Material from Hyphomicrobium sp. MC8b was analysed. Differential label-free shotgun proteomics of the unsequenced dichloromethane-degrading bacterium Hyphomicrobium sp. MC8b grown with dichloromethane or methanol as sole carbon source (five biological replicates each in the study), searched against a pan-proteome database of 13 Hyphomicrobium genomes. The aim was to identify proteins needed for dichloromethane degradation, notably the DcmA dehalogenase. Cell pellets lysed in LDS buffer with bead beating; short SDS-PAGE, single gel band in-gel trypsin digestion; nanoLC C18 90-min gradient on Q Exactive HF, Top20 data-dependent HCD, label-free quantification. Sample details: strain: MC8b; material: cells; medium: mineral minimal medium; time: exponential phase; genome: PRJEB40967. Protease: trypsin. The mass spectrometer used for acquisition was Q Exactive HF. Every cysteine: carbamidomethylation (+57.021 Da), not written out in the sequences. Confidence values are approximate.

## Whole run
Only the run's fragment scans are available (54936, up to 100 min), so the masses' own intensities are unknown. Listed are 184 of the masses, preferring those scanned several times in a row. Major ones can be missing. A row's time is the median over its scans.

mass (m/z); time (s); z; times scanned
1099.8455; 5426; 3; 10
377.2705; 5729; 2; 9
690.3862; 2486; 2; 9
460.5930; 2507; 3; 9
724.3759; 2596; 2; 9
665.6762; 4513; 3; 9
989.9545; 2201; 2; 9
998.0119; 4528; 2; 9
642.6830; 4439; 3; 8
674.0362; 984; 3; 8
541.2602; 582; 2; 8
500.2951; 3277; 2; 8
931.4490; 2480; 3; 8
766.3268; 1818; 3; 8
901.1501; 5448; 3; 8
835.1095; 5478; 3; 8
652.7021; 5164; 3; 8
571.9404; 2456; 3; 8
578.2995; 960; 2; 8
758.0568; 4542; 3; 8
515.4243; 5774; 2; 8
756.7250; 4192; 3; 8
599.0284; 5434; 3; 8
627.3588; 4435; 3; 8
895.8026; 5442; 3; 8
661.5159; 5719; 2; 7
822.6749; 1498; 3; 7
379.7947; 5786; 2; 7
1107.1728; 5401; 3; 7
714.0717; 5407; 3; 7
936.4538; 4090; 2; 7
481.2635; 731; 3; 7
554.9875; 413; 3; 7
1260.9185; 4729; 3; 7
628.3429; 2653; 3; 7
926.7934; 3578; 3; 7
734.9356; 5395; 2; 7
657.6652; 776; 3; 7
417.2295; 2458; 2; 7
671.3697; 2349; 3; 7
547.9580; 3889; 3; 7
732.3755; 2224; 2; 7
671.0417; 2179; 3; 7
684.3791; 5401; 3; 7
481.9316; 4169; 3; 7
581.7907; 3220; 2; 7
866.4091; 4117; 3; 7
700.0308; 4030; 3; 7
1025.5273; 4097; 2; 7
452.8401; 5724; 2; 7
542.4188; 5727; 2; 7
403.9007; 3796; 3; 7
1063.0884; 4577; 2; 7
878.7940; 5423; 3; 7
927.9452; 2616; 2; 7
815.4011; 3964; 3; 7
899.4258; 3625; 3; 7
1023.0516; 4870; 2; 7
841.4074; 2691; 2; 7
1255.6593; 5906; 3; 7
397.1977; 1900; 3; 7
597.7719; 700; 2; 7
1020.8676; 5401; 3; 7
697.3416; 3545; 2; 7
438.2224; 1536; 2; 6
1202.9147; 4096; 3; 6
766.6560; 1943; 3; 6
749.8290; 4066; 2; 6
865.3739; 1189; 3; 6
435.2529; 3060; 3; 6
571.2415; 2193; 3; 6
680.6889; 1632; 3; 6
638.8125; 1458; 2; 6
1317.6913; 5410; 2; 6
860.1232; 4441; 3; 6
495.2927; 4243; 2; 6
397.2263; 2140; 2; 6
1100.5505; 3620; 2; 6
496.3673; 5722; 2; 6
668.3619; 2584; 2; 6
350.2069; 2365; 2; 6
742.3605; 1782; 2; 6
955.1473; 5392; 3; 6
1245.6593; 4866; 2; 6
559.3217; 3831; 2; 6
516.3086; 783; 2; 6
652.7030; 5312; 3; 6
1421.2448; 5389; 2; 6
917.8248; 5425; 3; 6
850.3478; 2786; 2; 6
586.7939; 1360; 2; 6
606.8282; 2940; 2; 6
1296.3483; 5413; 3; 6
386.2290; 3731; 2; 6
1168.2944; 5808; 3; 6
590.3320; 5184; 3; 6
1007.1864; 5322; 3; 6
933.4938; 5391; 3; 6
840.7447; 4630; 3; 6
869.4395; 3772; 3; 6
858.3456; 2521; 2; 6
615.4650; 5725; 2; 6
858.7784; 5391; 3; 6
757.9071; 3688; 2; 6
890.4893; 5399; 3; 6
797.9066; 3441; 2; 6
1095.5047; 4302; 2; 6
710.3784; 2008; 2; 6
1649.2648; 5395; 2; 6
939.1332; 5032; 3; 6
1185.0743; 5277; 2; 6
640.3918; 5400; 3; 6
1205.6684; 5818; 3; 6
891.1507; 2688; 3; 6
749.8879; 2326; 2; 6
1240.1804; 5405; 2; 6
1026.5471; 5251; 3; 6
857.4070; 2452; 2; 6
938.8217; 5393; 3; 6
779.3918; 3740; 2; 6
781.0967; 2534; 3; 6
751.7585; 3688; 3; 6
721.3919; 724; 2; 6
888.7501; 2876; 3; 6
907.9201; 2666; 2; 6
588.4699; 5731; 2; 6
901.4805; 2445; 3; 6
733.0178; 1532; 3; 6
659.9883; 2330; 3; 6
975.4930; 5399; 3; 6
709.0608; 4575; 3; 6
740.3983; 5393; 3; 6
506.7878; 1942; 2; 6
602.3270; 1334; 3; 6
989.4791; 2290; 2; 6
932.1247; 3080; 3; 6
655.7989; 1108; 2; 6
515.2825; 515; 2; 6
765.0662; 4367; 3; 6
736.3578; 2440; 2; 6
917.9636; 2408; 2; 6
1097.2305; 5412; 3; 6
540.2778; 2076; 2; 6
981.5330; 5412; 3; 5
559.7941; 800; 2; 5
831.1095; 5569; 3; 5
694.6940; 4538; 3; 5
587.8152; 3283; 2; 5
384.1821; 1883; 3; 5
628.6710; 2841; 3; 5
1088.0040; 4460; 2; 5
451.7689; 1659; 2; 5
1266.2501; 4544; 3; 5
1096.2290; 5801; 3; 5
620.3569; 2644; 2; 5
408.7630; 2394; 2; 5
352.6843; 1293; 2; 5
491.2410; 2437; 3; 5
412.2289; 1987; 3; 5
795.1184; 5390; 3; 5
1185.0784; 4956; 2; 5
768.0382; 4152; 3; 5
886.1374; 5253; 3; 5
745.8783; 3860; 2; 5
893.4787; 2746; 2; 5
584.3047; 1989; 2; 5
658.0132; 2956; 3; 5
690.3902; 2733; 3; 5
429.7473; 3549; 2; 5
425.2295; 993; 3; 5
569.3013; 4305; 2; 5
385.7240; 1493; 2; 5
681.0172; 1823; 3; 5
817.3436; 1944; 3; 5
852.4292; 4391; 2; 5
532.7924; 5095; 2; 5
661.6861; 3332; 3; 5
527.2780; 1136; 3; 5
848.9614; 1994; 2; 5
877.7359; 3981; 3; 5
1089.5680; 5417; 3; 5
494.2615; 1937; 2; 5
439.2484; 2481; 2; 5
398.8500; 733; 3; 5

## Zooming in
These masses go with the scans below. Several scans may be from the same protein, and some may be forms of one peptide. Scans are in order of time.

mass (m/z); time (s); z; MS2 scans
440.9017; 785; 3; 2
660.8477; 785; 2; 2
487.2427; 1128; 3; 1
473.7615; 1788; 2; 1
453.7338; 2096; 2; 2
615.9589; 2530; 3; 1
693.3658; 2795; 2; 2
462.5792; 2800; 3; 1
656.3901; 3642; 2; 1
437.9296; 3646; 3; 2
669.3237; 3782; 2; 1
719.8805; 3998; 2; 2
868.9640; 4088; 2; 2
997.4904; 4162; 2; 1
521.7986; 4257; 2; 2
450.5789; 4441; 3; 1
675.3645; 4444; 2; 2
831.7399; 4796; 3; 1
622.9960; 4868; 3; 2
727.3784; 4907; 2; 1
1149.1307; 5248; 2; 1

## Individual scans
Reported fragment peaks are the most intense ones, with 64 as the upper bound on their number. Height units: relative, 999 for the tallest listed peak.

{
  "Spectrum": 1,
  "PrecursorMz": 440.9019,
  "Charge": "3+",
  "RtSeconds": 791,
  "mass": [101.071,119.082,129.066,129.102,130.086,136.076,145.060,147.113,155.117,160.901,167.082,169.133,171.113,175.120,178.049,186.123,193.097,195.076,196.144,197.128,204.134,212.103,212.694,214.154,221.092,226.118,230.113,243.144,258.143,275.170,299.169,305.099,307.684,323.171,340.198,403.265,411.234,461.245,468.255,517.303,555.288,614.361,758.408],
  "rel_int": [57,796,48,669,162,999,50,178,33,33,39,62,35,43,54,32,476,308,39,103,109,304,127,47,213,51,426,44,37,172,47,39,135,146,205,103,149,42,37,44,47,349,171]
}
ID: TQIGYGSPNKAGK
Confidence: near certain, 99%
Source protein: Transketolase (SAMN04488557_3742, A0A1I7NVC2, Hyphomicrobium facile)
Peak labels:
immonium Q: 101.071
int(AG): 129.066
y1-H2O: 129.102
y1-NH3: 130.086
immonium Y: 136.076
int(GS): 145.060
y1: 147.113
int(IG): 171.113
y2-H2O: 186.123
int(GY-CO): 193.097
y2: 204.134
b2-H2O: 212.103
int(GY): 221.092
b2: 230.113
int(NK): 243.144
y3-NH3: 258.143
y3: 275.170
y6-NH3++: 299.169
y6++: 307.684
int(PNK): 340.198
y4: 403.265
int(PNKA): 411.234
y9++: 461.245
int(PNKAG): 468.255
y5: 517.303
y6: 614.361
y8: 758.408

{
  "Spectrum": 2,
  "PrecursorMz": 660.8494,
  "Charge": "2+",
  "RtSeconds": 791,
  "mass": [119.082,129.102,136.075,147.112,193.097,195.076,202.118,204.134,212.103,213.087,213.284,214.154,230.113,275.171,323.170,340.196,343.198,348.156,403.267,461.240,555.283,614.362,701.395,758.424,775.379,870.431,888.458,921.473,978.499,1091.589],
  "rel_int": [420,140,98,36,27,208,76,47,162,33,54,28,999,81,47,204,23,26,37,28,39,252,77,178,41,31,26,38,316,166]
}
Same neutral mass as scan 1, in a different charge state and at about the same time. The peaks in common include scan 1's b2, y1, y2, y3, y4, y6 and y9++.
ID: TQIGYGSPNKAGK
Confidence: near certain, 99%
Source protein: Transketolase (SAMN04488557_3742, A0A1I7NVC2, Hyphomicrobium facile)
Peak labels:
y1-H2O: 129.102
immonium Y: 136.075
y1: 147.112
a2: 202.118
y2: 204.134
b2-H2O: 212.103
b2-NH3: 213.087
b2: 230.113
y3: 275.171
int(PNK): 340.196
b3: 343.198
y4: 403.267
y9++: 461.240
y6: 614.362
y7: 701.395
y9: 921.473
y10: 978.499
y11: 1091.589

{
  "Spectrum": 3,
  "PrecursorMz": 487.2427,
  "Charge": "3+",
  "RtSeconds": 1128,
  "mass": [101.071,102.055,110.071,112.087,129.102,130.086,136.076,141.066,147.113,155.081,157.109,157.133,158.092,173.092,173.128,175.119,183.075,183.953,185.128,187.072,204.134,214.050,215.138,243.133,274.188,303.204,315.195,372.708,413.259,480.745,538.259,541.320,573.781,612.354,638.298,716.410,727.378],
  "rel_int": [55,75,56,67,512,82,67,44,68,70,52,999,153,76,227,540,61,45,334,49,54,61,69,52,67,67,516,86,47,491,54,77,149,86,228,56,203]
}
ID: unassigned

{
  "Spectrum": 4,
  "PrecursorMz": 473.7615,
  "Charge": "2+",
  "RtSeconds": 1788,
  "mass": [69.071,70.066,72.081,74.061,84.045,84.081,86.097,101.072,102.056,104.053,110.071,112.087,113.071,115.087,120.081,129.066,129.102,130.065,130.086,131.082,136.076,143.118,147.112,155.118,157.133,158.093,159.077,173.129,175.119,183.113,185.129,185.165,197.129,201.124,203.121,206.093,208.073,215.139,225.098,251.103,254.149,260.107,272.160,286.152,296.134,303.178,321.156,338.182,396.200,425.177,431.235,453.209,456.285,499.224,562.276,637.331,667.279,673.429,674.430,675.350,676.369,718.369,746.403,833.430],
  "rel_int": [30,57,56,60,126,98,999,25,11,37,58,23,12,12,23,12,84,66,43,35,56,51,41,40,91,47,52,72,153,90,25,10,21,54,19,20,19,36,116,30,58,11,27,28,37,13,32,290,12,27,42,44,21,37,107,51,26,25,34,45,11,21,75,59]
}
ID: LSALMQQR
Confidence: near certain, 99%
Source protein: Transketolase (SAMN04488557_3742, A0A1I7NVC2, Hyphomicrobium facile)
Peak labels:
immonium Q-NH3: 84.045
immonium L/I: 86.097
immonium Q: 101.072
immonium M: 104.053
immonium R-NH3: 112.087
int(SA-CO): 131.082
int(AL-CO): 157.133
y1-NH3: 158.093
int(SA): 159.077
a2: 173.129
y1: 175.119
b2-H2O: 183.113
int(AL): 185.129
b2: 201.124
b3-H2O: 254.149
int(MQ): 260.107
b3: 272.160
y2-NH3: 286.152
y2: 303.178
y5++: 338.182
y3: 431.235
y4: 562.276
y6: 746.403
y7: 833.430

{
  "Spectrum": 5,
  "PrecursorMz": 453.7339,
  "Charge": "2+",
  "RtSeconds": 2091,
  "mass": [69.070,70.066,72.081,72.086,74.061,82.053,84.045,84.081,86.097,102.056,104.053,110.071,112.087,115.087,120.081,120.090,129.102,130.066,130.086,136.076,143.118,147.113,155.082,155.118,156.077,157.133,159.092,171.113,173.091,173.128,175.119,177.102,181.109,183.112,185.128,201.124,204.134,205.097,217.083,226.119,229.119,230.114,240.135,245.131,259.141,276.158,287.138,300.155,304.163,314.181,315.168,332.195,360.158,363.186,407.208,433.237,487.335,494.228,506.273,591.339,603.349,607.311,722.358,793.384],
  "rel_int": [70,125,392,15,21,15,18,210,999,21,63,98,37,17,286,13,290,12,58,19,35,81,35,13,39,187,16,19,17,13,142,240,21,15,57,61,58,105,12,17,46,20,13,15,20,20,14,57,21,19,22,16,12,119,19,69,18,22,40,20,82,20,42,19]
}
ID: IADLMSEK
Confidence: near certain, 99%
Source protein: DNA topoisomerase 4 subunit A (parC, A0A1I7NCE9, Hyphomicrobium facile)
Peak labels:
immonium E-H2O: 84.045
immonium K-NH3: 84.081
immonium L/I: 86.097
immonium E: 102.056
immonium M: 104.053
y1-H2O: 129.102
y1-NH3: 130.086
y1: 147.113
a2: 157.133
b2: 185.128
y2: 276.158
b3: 300.155
y5++: 304.163
int(DLM): 360.158
y3: 363.186
y4: 494.228
y5: 607.311
y7: 793.384

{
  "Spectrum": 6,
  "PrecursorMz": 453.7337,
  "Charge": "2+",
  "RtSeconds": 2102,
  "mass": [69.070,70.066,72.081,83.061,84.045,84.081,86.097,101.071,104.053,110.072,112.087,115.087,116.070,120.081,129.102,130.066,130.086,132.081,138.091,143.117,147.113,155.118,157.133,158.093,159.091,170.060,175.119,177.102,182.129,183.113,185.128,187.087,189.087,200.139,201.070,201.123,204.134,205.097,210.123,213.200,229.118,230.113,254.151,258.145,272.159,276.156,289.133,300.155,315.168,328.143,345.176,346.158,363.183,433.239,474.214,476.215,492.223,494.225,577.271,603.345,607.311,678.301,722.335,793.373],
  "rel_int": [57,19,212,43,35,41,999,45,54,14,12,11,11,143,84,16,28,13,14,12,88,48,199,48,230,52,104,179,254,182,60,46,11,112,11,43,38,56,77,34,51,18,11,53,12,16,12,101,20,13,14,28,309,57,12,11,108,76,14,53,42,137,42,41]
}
The same precursor as scan 5 and at about the same time. The peaks in common include that scan's b2, b3, y1, y2, y3, y4, y5 and y7.
ID: IADLMSEK
Confidence: near certain, 99%
Source protein: DNA topoisomerase 4 subunit A (parC, A0A1I7NCE9, Hyphomicrobium facile)
Peak labels:
immonium E-H2O: 84.045
immonium K-NH3: 84.081
immonium L/I: 86.097
immonium M: 104.053
y1-H2O: 129.102
y1-NH3: 130.086
y1: 147.113
a2: 157.133
b2: 185.128
int(DL-CO): 201.123
int(DL): 229.118
y2-H2O: 258.145
a3: 272.159
y2: 276.156
b3: 300.155
y3-H2O: 345.176
y3-NH3: 346.158
y3: 363.183
y4-H2O: 476.215
y4: 494.225
y5: 607.311
y6: 722.335
y7: 793.373

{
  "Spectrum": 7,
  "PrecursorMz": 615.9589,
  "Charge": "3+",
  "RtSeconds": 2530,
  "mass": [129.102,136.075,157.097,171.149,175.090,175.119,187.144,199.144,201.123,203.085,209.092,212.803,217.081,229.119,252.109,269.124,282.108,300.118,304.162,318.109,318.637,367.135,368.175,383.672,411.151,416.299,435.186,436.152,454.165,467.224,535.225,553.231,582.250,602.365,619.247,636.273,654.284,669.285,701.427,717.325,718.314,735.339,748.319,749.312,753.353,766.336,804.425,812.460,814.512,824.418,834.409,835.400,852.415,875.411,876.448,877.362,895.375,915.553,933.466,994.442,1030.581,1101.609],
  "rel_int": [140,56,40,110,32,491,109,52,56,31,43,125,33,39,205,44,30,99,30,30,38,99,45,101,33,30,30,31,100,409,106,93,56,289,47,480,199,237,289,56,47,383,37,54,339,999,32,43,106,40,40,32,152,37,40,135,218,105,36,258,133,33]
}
ID: no peptide assigned

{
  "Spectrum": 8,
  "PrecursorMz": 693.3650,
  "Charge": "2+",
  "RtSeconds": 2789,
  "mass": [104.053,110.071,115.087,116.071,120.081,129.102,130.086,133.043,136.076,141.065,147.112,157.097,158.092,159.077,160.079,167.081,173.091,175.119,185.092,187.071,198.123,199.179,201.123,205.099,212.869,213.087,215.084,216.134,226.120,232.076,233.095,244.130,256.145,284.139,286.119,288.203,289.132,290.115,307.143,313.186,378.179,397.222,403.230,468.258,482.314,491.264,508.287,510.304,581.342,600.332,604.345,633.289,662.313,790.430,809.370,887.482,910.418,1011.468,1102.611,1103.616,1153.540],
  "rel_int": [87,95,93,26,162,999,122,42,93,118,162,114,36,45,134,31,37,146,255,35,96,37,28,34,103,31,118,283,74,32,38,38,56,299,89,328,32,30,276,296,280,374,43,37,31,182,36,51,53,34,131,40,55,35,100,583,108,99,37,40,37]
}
ID: ADPSKPWLIACK
Confidence: near certain, 99%
Source protein: Transketolase (SAMN04488557_3742, A0A1I7NVC2, Hyphomicrobium facile)
Peak labels:
y1-H2O: 129.102
y1-NH3: 130.086
immonium C(cam): 133.043
y1: 147.112
a2: 159.077
b2: 187.071
y2-H2O: 289.132
y2-NH3: 290.115
y2: 307.143
int(PSK): 313.186
y3: 378.179
int(PWL): 397.222
y4: 491.264
y8++: 508.287
int(PWLI): 510.304
int(PWLIA): 581.342
y10++: 600.332
y5: 604.345
y6: 790.430
y7: 887.482
y9: 1102.611
y9 13C: 1103.616

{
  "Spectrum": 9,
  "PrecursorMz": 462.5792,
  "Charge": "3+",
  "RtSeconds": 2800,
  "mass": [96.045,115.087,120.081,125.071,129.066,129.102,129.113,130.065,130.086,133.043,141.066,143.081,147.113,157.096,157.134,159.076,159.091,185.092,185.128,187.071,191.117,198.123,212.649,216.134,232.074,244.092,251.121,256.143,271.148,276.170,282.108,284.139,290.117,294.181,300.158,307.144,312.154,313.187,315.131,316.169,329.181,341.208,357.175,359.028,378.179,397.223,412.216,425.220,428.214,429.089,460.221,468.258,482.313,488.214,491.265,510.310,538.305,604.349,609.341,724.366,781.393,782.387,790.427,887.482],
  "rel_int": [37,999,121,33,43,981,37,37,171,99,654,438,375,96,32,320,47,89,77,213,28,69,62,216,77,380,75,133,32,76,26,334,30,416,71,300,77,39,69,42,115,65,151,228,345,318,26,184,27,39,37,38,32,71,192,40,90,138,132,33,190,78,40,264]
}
The same neutral mass as scan 8, at another charge and at about the same time. Recurring here: that scan's b2, y1, y2, y3, y4, y5, y6 and y7.
ID: ADPSKPWLIACK
Confidence: near certain, 99%
Source protein: Transketolase (SAMN04488557_3742, A0A1I7NVC2, Hyphomicrobium facile)
Peak labels:
y1-H2O: 129.102
y1-NH3: 130.086
immonium C(cam): 133.043
y1: 147.113
a2: 159.076
immonium W: 159.091
b2: 187.071
y2-NH3: 290.117
y2: 307.144
int(PSK): 313.187
y3: 378.179
int(PWL): 397.223
int(DPSK): 428.214
y4: 491.265
int(PWLI): 510.310
y5: 604.349
b7: 782.387
y6: 790.427
y7: 887.482

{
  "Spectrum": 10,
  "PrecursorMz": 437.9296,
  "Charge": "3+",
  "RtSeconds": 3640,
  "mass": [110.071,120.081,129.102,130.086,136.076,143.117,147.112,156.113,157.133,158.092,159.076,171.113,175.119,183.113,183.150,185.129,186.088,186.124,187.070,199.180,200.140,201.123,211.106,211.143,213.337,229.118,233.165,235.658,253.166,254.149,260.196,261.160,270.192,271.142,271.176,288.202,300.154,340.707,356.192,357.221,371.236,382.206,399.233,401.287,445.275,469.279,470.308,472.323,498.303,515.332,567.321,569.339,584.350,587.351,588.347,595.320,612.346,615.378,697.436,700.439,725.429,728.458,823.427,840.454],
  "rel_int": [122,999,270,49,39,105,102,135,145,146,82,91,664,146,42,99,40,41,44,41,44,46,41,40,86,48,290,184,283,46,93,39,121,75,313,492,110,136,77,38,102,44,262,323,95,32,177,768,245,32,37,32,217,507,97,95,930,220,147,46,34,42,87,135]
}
ID: LREVNLDAILR
Confidence: near certain, 99%
Source protein: NAD(P)-dependent dehydrogenase, short-chain alcohol dehydrogenase family (SAMN04488557_4139, A0A1I7NWY7, Hyphomicrobium facile)
Peak labels:
int(AI-CO): 157.133
y1-NH3: 158.092
int(DA-CO): 159.076
y1: 175.119
int(AI): 185.129
int(DA): 187.070
int(EV-CO): 201.123
int(EV-H2O): 211.106
int(EV): 229.118
b2-NH3: 253.166
b2: 270.192
y2-NH3: 271.176
y2: 288.202
int(LDA): 300.154
a3: 371.236
b3-NH3: 382.206
b3: 399.233
y3: 401.287
a4: 470.308
y4: 472.323
b4: 498.303
b10++: 569.339
a5: 584.350
y5: 587.351
b5-NH3: 595.320
b5: 612.346
a6: 697.436
y6: 700.439
b6: 725.429
b7-NH3: 823.427
b7: 840.454

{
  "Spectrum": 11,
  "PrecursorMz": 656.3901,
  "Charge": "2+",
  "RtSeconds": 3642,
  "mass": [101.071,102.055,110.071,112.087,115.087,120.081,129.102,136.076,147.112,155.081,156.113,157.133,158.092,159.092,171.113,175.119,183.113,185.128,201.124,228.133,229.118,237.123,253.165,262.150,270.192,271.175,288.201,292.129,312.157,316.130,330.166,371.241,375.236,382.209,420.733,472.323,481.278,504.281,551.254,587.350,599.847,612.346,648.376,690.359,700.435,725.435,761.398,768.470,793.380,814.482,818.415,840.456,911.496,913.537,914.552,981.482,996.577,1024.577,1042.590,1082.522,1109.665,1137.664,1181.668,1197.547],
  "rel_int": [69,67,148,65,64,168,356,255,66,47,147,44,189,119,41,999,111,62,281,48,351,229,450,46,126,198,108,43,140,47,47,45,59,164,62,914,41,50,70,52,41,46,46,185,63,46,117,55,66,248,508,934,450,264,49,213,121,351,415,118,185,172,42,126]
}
The same neutral mass as scan 10, at another charge and at about the same time. Recurring here: scan 10's b5, b6, b7, y1, y2, y4, y5 and y6.
ID: LREVNLDAILR
Confidence: near certain, 99%
Source protein: NAD(P)-dependent dehydrogenase, short-chain alcohol dehydrogenase family (SAMN04488557_4139, A0A1I7NWY7, Hyphomicrobium facile)
Peak labels:
immonium E: 102.055
immonium R-NH3: 112.087
int(AI-CO): 157.133
y1-NH3: 158.092
y1: 175.119
int(AI): 185.128
int(EV-CO): 201.124
int(NL): 228.133
int(EV): 229.118
b2-NH3: 253.165
b2: 270.192
y2-NH3: 271.175
y2: 288.201
a3: 371.241
b3-NH3: 382.209
b7++: 420.733
y4: 472.323
b4-NH3: 481.278
b9-NH3++: 504.281
y5: 587.350
y10++: 599.847
b5: 612.346
y6: 700.435
b6: 725.435
y7: 814.482
b7: 840.456
b8: 911.496
y8: 913.537
a9: 996.577
b9: 1024.577
y9: 1042.590
a10: 1109.665
b10: 1137.664
y10-NH3: 1181.668

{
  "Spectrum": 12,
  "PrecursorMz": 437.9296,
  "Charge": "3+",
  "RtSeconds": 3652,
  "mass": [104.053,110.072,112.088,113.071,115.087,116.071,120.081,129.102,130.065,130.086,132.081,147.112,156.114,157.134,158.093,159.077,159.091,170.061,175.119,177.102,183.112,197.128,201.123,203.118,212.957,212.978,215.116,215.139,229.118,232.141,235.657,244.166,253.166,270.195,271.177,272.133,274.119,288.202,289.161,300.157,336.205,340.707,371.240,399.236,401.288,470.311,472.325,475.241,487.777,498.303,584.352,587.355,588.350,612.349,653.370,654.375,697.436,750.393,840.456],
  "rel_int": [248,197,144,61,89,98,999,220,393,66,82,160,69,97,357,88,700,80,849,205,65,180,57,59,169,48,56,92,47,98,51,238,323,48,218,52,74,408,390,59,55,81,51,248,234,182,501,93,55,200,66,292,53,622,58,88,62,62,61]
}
The same precursor as scan 10 and at about the same time. The peaks in common include scan 10's b4, b5, b7, y1, y2, y3, y4 and y5.
ID: LREVNLDAILR
Confidence: near certain, 99%
Source protein: NAD(P)-dependent dehydrogenase, short-chain alcohol dehydrogenase family (SAMN04488557_4139, A0A1I7NWY7, Hyphomicrobium facile)
Peak labels:
immonium R-NH3: 112.088
y1-NH3: 158.093
y1: 175.119
int(EV-CO): 201.123
int(EV): 229.118
b2-NH3: 253.166
b2: 270.195
y2-NH3: 271.177
y2: 288.202
int(LDA): 300.157
a3: 371.240
b3: 399.236
y3: 401.288
a4: 470.311
y4: 472.325
b4: 498.303
a5: 584.352
y5: 587.355
b5: 612.349
b7: 840.456

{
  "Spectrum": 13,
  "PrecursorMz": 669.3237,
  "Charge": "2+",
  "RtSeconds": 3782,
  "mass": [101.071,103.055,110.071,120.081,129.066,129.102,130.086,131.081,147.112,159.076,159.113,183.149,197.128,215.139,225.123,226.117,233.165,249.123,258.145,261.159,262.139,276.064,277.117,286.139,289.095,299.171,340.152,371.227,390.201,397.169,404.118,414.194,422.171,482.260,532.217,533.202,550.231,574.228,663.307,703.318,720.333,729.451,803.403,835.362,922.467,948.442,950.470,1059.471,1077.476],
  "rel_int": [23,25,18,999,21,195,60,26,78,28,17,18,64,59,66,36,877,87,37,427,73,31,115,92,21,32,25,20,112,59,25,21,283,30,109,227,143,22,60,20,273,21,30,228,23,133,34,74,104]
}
ID: LFEIDGIQCDK
Confidence: near certain, 99%
Source protein: Tat (Twin-arginine translocation) pathway signal sequence (SAMN04488557_2642, A0A1I7NM33, Hyphomicrobium facile)
Peak labels:
immonium Q: 101.071
immonium F: 120.081
y1-H2O: 129.102
y1-NH3: 130.086
y1: 147.112
a2: 233.165
int(FE-CO): 249.123
b2: 261.159
y2: 262.139
int(CD): 276.064
int(FE): 277.117
int(IDG): 286.139
int(QC): 289.095
int(GIQ): 299.171
b3: 390.201
y3: 422.171
y4-H2O: 532.217
y4-NH3: 533.202
y4: 550.231
y5: 663.307
y6-NH3: 703.318
y6: 720.333
y7: 835.362
y8: 948.442
b9-NH3: 1059.471
y9: 1077.476

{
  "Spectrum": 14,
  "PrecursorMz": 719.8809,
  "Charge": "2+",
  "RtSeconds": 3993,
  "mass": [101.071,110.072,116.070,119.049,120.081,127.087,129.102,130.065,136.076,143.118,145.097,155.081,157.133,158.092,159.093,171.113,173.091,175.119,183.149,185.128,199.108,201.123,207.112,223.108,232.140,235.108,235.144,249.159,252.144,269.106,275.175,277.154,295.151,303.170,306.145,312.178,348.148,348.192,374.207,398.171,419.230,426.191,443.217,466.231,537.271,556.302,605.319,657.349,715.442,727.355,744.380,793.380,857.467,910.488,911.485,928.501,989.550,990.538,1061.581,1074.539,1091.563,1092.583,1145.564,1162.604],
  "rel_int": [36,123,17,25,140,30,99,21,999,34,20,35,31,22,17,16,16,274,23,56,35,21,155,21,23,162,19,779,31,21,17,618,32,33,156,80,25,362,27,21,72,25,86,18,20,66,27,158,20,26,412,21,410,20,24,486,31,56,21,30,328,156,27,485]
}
ID: YLAYALSTIMHR
Confidence: near certain, 99%
Source protein: DNA topoisomerase 4 subunit A (parC, A0A1I7NCE9, Hyphomicrobium facile)
Peak labels:
immonium H: 110.072
immonium Y: 136.076
int(LA-CO): 157.133
y1-NH3: 158.092
y1: 175.119
int(LA): 185.128
int(LS): 201.123
int(AY-CO): 207.112
int(AY): 235.108
a2: 249.159
int(MH): 269.106
b2: 277.154
y2-NH3: 295.151
int(AYA): 306.145
y2: 312.178
b3: 348.192
int(LAYA): 419.230
y3-NH3: 426.191
y3: 443.217
y4: 556.302
y5: 657.349
y6-NH3: 727.355
y6: 744.380
y7: 857.467
y8-H2O: 910.488
y8: 928.501
y9-NH3: 1074.539
y9: 1091.563
y10: 1162.604

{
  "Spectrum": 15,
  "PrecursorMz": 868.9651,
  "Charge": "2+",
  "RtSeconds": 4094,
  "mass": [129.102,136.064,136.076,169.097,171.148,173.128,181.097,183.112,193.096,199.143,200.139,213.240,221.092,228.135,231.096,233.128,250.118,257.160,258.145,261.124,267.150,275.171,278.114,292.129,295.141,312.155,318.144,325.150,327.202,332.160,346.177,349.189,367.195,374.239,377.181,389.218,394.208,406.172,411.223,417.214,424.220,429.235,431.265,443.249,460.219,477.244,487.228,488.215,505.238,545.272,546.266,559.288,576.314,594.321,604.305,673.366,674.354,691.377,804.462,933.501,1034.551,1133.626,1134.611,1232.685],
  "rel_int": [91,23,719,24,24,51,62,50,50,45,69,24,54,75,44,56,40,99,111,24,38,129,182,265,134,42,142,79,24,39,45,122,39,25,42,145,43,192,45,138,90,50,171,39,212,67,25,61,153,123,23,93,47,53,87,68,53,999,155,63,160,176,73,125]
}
ID: GGYQVVVTEIPYGVQK
Confidence: near certain, 99%
Source protein: DNA topoisomerase 4 subunit A (parC, A0A1I7NCE9, Hyphomicrobium facile)
Peak labels:
y1-H2O: 129.102
immonium Y: 136.076
int(VV-CO): 171.148
int(GY-CO): 193.096
int(VV): 199.143
int(QV-CO): 200.139
int(GY): 221.092
int(QV): 228.135
int(TE): 231.096
int(PY-CO): 233.128
a3: 250.118
y2-H2O: 257.160
y2-NH3: 258.145
int(PY): 261.124
y2: 275.171
b3: 278.114
int(YQ): 292.129
int(PYG): 318.144
int(QVV): 327.202
y3: 374.239
b4: 406.172
int(PYGV): 417.214
int(VVTE): 429.235
y4: 431.265
int(VTEI): 443.249
a5: 477.244
b5-H2O: 487.228
b5-NH3: 488.215
b5: 505.238
int(PYGVQ): 545.272
a6: 576.314
y5: 594.321
b6: 604.305
y6-NH3: 674.354
y6: 691.377
y7: 804.462
y8: 933.501
y9: 1034.551
y10: 1133.626
y11: 1232.685

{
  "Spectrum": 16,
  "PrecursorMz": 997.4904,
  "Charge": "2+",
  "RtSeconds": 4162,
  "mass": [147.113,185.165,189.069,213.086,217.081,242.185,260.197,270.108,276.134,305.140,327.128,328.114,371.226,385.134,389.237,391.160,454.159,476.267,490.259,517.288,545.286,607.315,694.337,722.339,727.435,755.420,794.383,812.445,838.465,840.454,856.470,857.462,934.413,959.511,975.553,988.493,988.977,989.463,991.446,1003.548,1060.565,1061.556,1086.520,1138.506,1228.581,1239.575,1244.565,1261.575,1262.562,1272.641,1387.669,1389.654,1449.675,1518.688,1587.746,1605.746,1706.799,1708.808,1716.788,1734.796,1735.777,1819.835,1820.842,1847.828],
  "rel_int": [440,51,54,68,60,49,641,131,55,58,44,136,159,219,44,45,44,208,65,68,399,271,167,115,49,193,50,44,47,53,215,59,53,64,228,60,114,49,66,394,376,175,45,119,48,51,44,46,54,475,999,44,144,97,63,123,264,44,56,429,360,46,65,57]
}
ID: MGLSRPLTFGPDDMSELK
Confidence: near certain, 98%
Peak labels:
y1: 147.113
b2: 189.069
int(PD): 213.086
int(SE): 217.081
y2-H2O: 242.185
y2: 260.197
int(GPD): 270.108
int(PDD): 328.114
y3-H2O: 371.226
int(GPDD): 385.134
y3: 389.237
y4: 476.267
a5: 517.288
b5: 545.286
y5: 607.315
b13++: 694.337
y6: 722.339
b7: 755.420
b15-H2O++: 794.383
b8-H2O: 838.465
b8: 856.470
y8: 934.413
precursor-H2O++: 988.493
precursor-NH3++: 988.977
y9: 991.446
b9: 1003.548
b10: 1060.565
y10: 1138.506
y11: 1239.575
b12: 1272.641
b13: 1387.669
y13: 1449.675
b14: 1518.688
b15-H2O: 1587.746
b15: 1605.746
b16-H2O: 1716.788
b16: 1734.796

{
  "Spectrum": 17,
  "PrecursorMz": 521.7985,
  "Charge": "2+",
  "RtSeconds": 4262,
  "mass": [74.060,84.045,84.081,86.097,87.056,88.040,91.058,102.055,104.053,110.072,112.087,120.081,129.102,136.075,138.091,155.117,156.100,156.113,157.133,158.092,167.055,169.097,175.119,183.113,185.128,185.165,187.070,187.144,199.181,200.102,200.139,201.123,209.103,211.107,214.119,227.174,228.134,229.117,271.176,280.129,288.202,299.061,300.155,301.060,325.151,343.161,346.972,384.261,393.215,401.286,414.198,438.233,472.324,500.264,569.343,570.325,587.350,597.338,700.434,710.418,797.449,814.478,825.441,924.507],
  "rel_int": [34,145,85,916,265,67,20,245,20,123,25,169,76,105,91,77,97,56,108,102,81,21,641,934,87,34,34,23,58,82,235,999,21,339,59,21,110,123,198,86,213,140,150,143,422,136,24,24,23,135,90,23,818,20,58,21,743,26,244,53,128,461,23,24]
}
Against scan 11, the neutral mass is about 269.18 Da lighter. The peaks in common include scan 11's y1, y2, y4, y5, y6 and y7. Moved by the same mass: scan 11's b5 to 343.161 (b3 here).
ID: EVNLDAILR
Confidence: near certain, 99%
Source protein: NAD(P)-dependent dehydrogenase, short-chain alcohol dehydrogenase family (SAMN04488557_4139, A0A1I7NWY7, Hyphomicrobium facile)
Peak labels:
immonium E-H2O: 84.045
immonium L/I: 86.097
immonium N: 87.056
immonium D: 88.040
a1: 102.055
immonium R-NH3: 112.087
int(AI-CO): 157.133
y1-NH3: 158.092
y1: 175.119
int(AI): 185.128
int(DA): 187.070
int(IL-CO): 199.181
int(NL-CO): 200.139
a2: 201.123
b2-H2O: 211.107
int(VN): 214.119
int(IL): 227.174
int(NL): 228.134
b2: 229.117
y2-NH3: 271.176
y2: 288.202
int(LDA): 300.155
b3-H2O: 325.151
b3: 343.161
y3-NH3: 384.261
y3: 401.286
int(NLDA): 414.198
b4-H2O: 438.233
y4: 472.324
y5-H2O: 569.343
y5-NH3: 570.325
y5: 587.350
y6: 700.434
y7-NH3: 797.449
y7: 814.478

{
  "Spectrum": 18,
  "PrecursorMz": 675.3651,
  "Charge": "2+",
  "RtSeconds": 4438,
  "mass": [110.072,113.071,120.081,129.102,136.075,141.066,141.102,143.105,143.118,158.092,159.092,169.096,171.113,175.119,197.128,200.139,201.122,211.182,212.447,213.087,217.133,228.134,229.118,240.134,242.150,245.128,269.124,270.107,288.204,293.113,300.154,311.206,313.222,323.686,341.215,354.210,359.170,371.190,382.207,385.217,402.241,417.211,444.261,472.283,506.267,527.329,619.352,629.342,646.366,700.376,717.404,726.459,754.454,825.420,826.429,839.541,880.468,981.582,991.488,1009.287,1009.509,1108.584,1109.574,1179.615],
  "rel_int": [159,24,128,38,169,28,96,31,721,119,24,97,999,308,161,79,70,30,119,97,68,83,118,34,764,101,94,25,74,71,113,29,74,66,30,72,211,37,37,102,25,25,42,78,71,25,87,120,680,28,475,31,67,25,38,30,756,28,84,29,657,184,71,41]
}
ID: none found

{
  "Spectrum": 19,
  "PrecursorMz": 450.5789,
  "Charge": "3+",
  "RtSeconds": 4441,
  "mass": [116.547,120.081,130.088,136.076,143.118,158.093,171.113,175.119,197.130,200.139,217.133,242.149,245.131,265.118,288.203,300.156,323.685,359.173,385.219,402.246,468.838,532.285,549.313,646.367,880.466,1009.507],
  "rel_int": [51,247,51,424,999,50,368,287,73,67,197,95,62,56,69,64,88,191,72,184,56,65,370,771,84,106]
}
ID: no peptide assigned

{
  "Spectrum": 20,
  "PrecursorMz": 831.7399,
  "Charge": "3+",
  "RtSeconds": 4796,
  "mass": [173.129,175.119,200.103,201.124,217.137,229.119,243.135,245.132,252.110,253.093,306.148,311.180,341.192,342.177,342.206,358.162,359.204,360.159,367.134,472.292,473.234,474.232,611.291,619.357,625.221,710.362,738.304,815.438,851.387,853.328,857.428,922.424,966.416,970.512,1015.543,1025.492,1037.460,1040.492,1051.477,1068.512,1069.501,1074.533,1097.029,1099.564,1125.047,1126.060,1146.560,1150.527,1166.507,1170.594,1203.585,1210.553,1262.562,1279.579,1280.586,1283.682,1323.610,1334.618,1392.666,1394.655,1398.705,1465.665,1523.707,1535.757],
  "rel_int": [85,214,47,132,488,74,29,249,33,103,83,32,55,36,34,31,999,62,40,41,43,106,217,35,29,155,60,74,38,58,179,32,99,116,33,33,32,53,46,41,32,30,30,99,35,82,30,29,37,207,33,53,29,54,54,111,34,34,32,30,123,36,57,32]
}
ID: not identified

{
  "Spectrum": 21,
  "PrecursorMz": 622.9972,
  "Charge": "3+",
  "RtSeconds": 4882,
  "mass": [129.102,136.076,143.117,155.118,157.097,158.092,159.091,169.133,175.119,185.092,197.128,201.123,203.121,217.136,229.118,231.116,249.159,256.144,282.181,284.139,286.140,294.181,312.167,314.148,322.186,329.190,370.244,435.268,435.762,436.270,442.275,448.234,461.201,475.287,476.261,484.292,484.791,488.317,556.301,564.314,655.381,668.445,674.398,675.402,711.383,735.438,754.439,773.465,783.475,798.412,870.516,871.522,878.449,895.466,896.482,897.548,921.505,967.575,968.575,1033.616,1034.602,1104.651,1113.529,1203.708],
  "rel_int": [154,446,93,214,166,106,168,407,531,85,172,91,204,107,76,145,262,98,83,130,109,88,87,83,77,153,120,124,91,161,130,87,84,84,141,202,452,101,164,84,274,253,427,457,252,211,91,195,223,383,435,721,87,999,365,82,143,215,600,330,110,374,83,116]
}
ID: DGIKAAVVSMPSFELFR
Confidence: near certain, 99%
Source protein: Transketolase (SAMN04488557_3742, A0A1I7NVC2, Hyphomicrobium facile)
Peak labels:
y1-NH3: 158.092
y1: 175.119
b3: 286.140
y2: 322.186
int(GIKA): 370.244
y3: 435.268
y7++: 448.234
int(PSFE): 461.201
b6: 556.301
y4: 564.314
b7: 655.381
y5: 711.383
b8: 754.439
y6: 798.412
y7-NH3: 878.449
y7: 895.466
y9: 1113.529

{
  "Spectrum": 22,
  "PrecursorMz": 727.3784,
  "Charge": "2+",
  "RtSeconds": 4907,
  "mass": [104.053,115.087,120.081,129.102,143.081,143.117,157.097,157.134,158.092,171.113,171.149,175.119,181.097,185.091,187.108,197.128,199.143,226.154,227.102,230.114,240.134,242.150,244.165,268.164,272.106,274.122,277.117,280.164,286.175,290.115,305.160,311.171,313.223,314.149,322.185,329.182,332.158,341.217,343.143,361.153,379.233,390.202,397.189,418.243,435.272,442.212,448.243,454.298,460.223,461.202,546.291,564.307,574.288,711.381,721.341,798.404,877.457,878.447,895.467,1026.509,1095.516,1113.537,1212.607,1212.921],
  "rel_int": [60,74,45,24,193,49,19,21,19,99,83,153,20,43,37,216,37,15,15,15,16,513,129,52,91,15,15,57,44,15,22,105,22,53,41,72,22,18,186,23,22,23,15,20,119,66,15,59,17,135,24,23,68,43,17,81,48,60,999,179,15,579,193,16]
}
Compared with scan 21, this peptide measures about 413.23 Da lighter. Shared peaks include scan 21's y1, y2, y3, y4, y5, y7 and y9. Moved by the same mass: scan 21's b7 to 242.150 (b3 here), b8 to 341.217 (b4 here).
ID: AAVVSMPSFELFR
Confidence: near certain, 99%
Source protein: Transketolase (SAMN04488557_3742, A0A1I7NVC2, Hyphomicrobium facile)
Peak labels:
immonium M: 104.053
a2: 115.087
immonium F: 120.081
b2: 143.081
int(AV-CO): 143.117
int(PS-CO): 157.097
y1-NH3: 158.092
int(AV): 171.113
int(VV-CO): 171.149
y1: 175.119
int(PS): 185.091
int(VS): 187.108
int(VV): 199.143
b3: 242.150
int(VVS-H2O): 268.164
int(FE): 277.117
int(VVS): 286.175
y2-NH3: 305.160
a4: 313.223
int(PSF-H2O): 314.149
y2: 322.185
int(PSF): 332.158
b4: 341.217
int(FEL): 390.202
y3-NH3: 418.243
y3: 435.272
int(PSFE): 461.202
y4: 564.307
int(PSFEL): 574.288
y5: 711.381
y7-H2O: 877.457
y7-NH3: 878.447
y7: 895.467
y8: 1026.509
y9: 1113.537
y10: 1212.607

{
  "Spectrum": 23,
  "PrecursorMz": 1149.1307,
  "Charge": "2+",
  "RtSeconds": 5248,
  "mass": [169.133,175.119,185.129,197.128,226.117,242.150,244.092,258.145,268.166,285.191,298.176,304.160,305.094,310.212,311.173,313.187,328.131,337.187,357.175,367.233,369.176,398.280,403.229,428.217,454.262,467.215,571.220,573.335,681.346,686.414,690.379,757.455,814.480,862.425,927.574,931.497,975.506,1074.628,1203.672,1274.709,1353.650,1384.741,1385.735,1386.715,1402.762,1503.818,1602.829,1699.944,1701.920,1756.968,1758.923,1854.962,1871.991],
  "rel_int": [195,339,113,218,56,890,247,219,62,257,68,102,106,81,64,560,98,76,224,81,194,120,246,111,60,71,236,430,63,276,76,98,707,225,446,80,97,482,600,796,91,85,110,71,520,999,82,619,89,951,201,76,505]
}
ID: no confident match

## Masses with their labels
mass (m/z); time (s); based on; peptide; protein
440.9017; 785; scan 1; TQIGYGSPNKAGK; Transketolase (A0A1I7NVC2)
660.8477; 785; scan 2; TQIGYGSPNKAGK; Transketolase (A0A1I7NVC2)
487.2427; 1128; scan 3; unknown; -
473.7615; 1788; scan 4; LSALMQQR; Transketolase (A0A1I7NVC2)
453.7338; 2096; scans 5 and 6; IADLMSEK; parC
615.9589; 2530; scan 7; unknown; -
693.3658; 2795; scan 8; ADPSKPWLIACK; Transketolase (A0A1I7NVC2)
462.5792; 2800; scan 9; ADPSKPWLIACK; Transketolase (A0A1I7NVC2)
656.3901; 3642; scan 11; LREVNLDAILR; NAD(P)-dependent dehydrogenase, short-chain alcohol dehydrogenase family (A0A1I7NWY7)
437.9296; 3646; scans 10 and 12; LREVNLDAILR; NAD(P)-dependent dehydrogenase, short-chain alcohol dehydrogenase family (A0A1I7NWY7)
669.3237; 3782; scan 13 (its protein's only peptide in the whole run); LFEIDGIQCDK; Tat (Twin-arginine translocation) pathway signal sequence (A0A1I7NM33) (rests on one peptide)
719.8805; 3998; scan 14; YLAYALSTIMHR; parC
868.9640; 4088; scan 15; GGYQVVVTEIPYGVQK; parC
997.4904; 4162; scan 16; MGLSRPLTFGPDDMSELK; -
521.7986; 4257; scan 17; EVNLDAILR; NAD(P)-dependent dehydrogenase, short-chain alcohol dehydrogenase family (A0A1I7NWY7)
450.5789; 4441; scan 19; unknown; -
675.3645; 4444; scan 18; unknown; -
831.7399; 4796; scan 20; unknown; -
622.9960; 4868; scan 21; DGIKAAVVSMPSFELFR; Transketolase (A0A1I7NVC2)
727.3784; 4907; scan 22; AAVVSMPSFELFR; Transketolase (A0A1I7NVC2)
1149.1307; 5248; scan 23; unknown; -

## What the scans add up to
- Scans 1, 2, 4, 8, 9, 21 and 22: 5 peptides of Transketolase (SAMN04488557_3742, A0A1I7NVC2, Hyphomicrobium facile). These scans cover residues 242-266, 452-459 and 578-594 of its 670 residues.
- Scans 5, 6, 14 and 15: 3 peptides of DNA topoisomerase 4 subunit A (parC, A0A1I7NCE9, Hyphomicrobium facile). These scans cover residues 26-37, 260-275 and 282-289 of its 749 residues.
- Scans 10, 11, 12 and 17: 2 peptides of NAD(P)-dependent dehydrogenase, short-chain alcohol dehydrogenase family (SAMN04488557_4139, A0A1I7NWY7, Hyphomicrobium facile). These scans cover residues 110-120 of its 251 residues.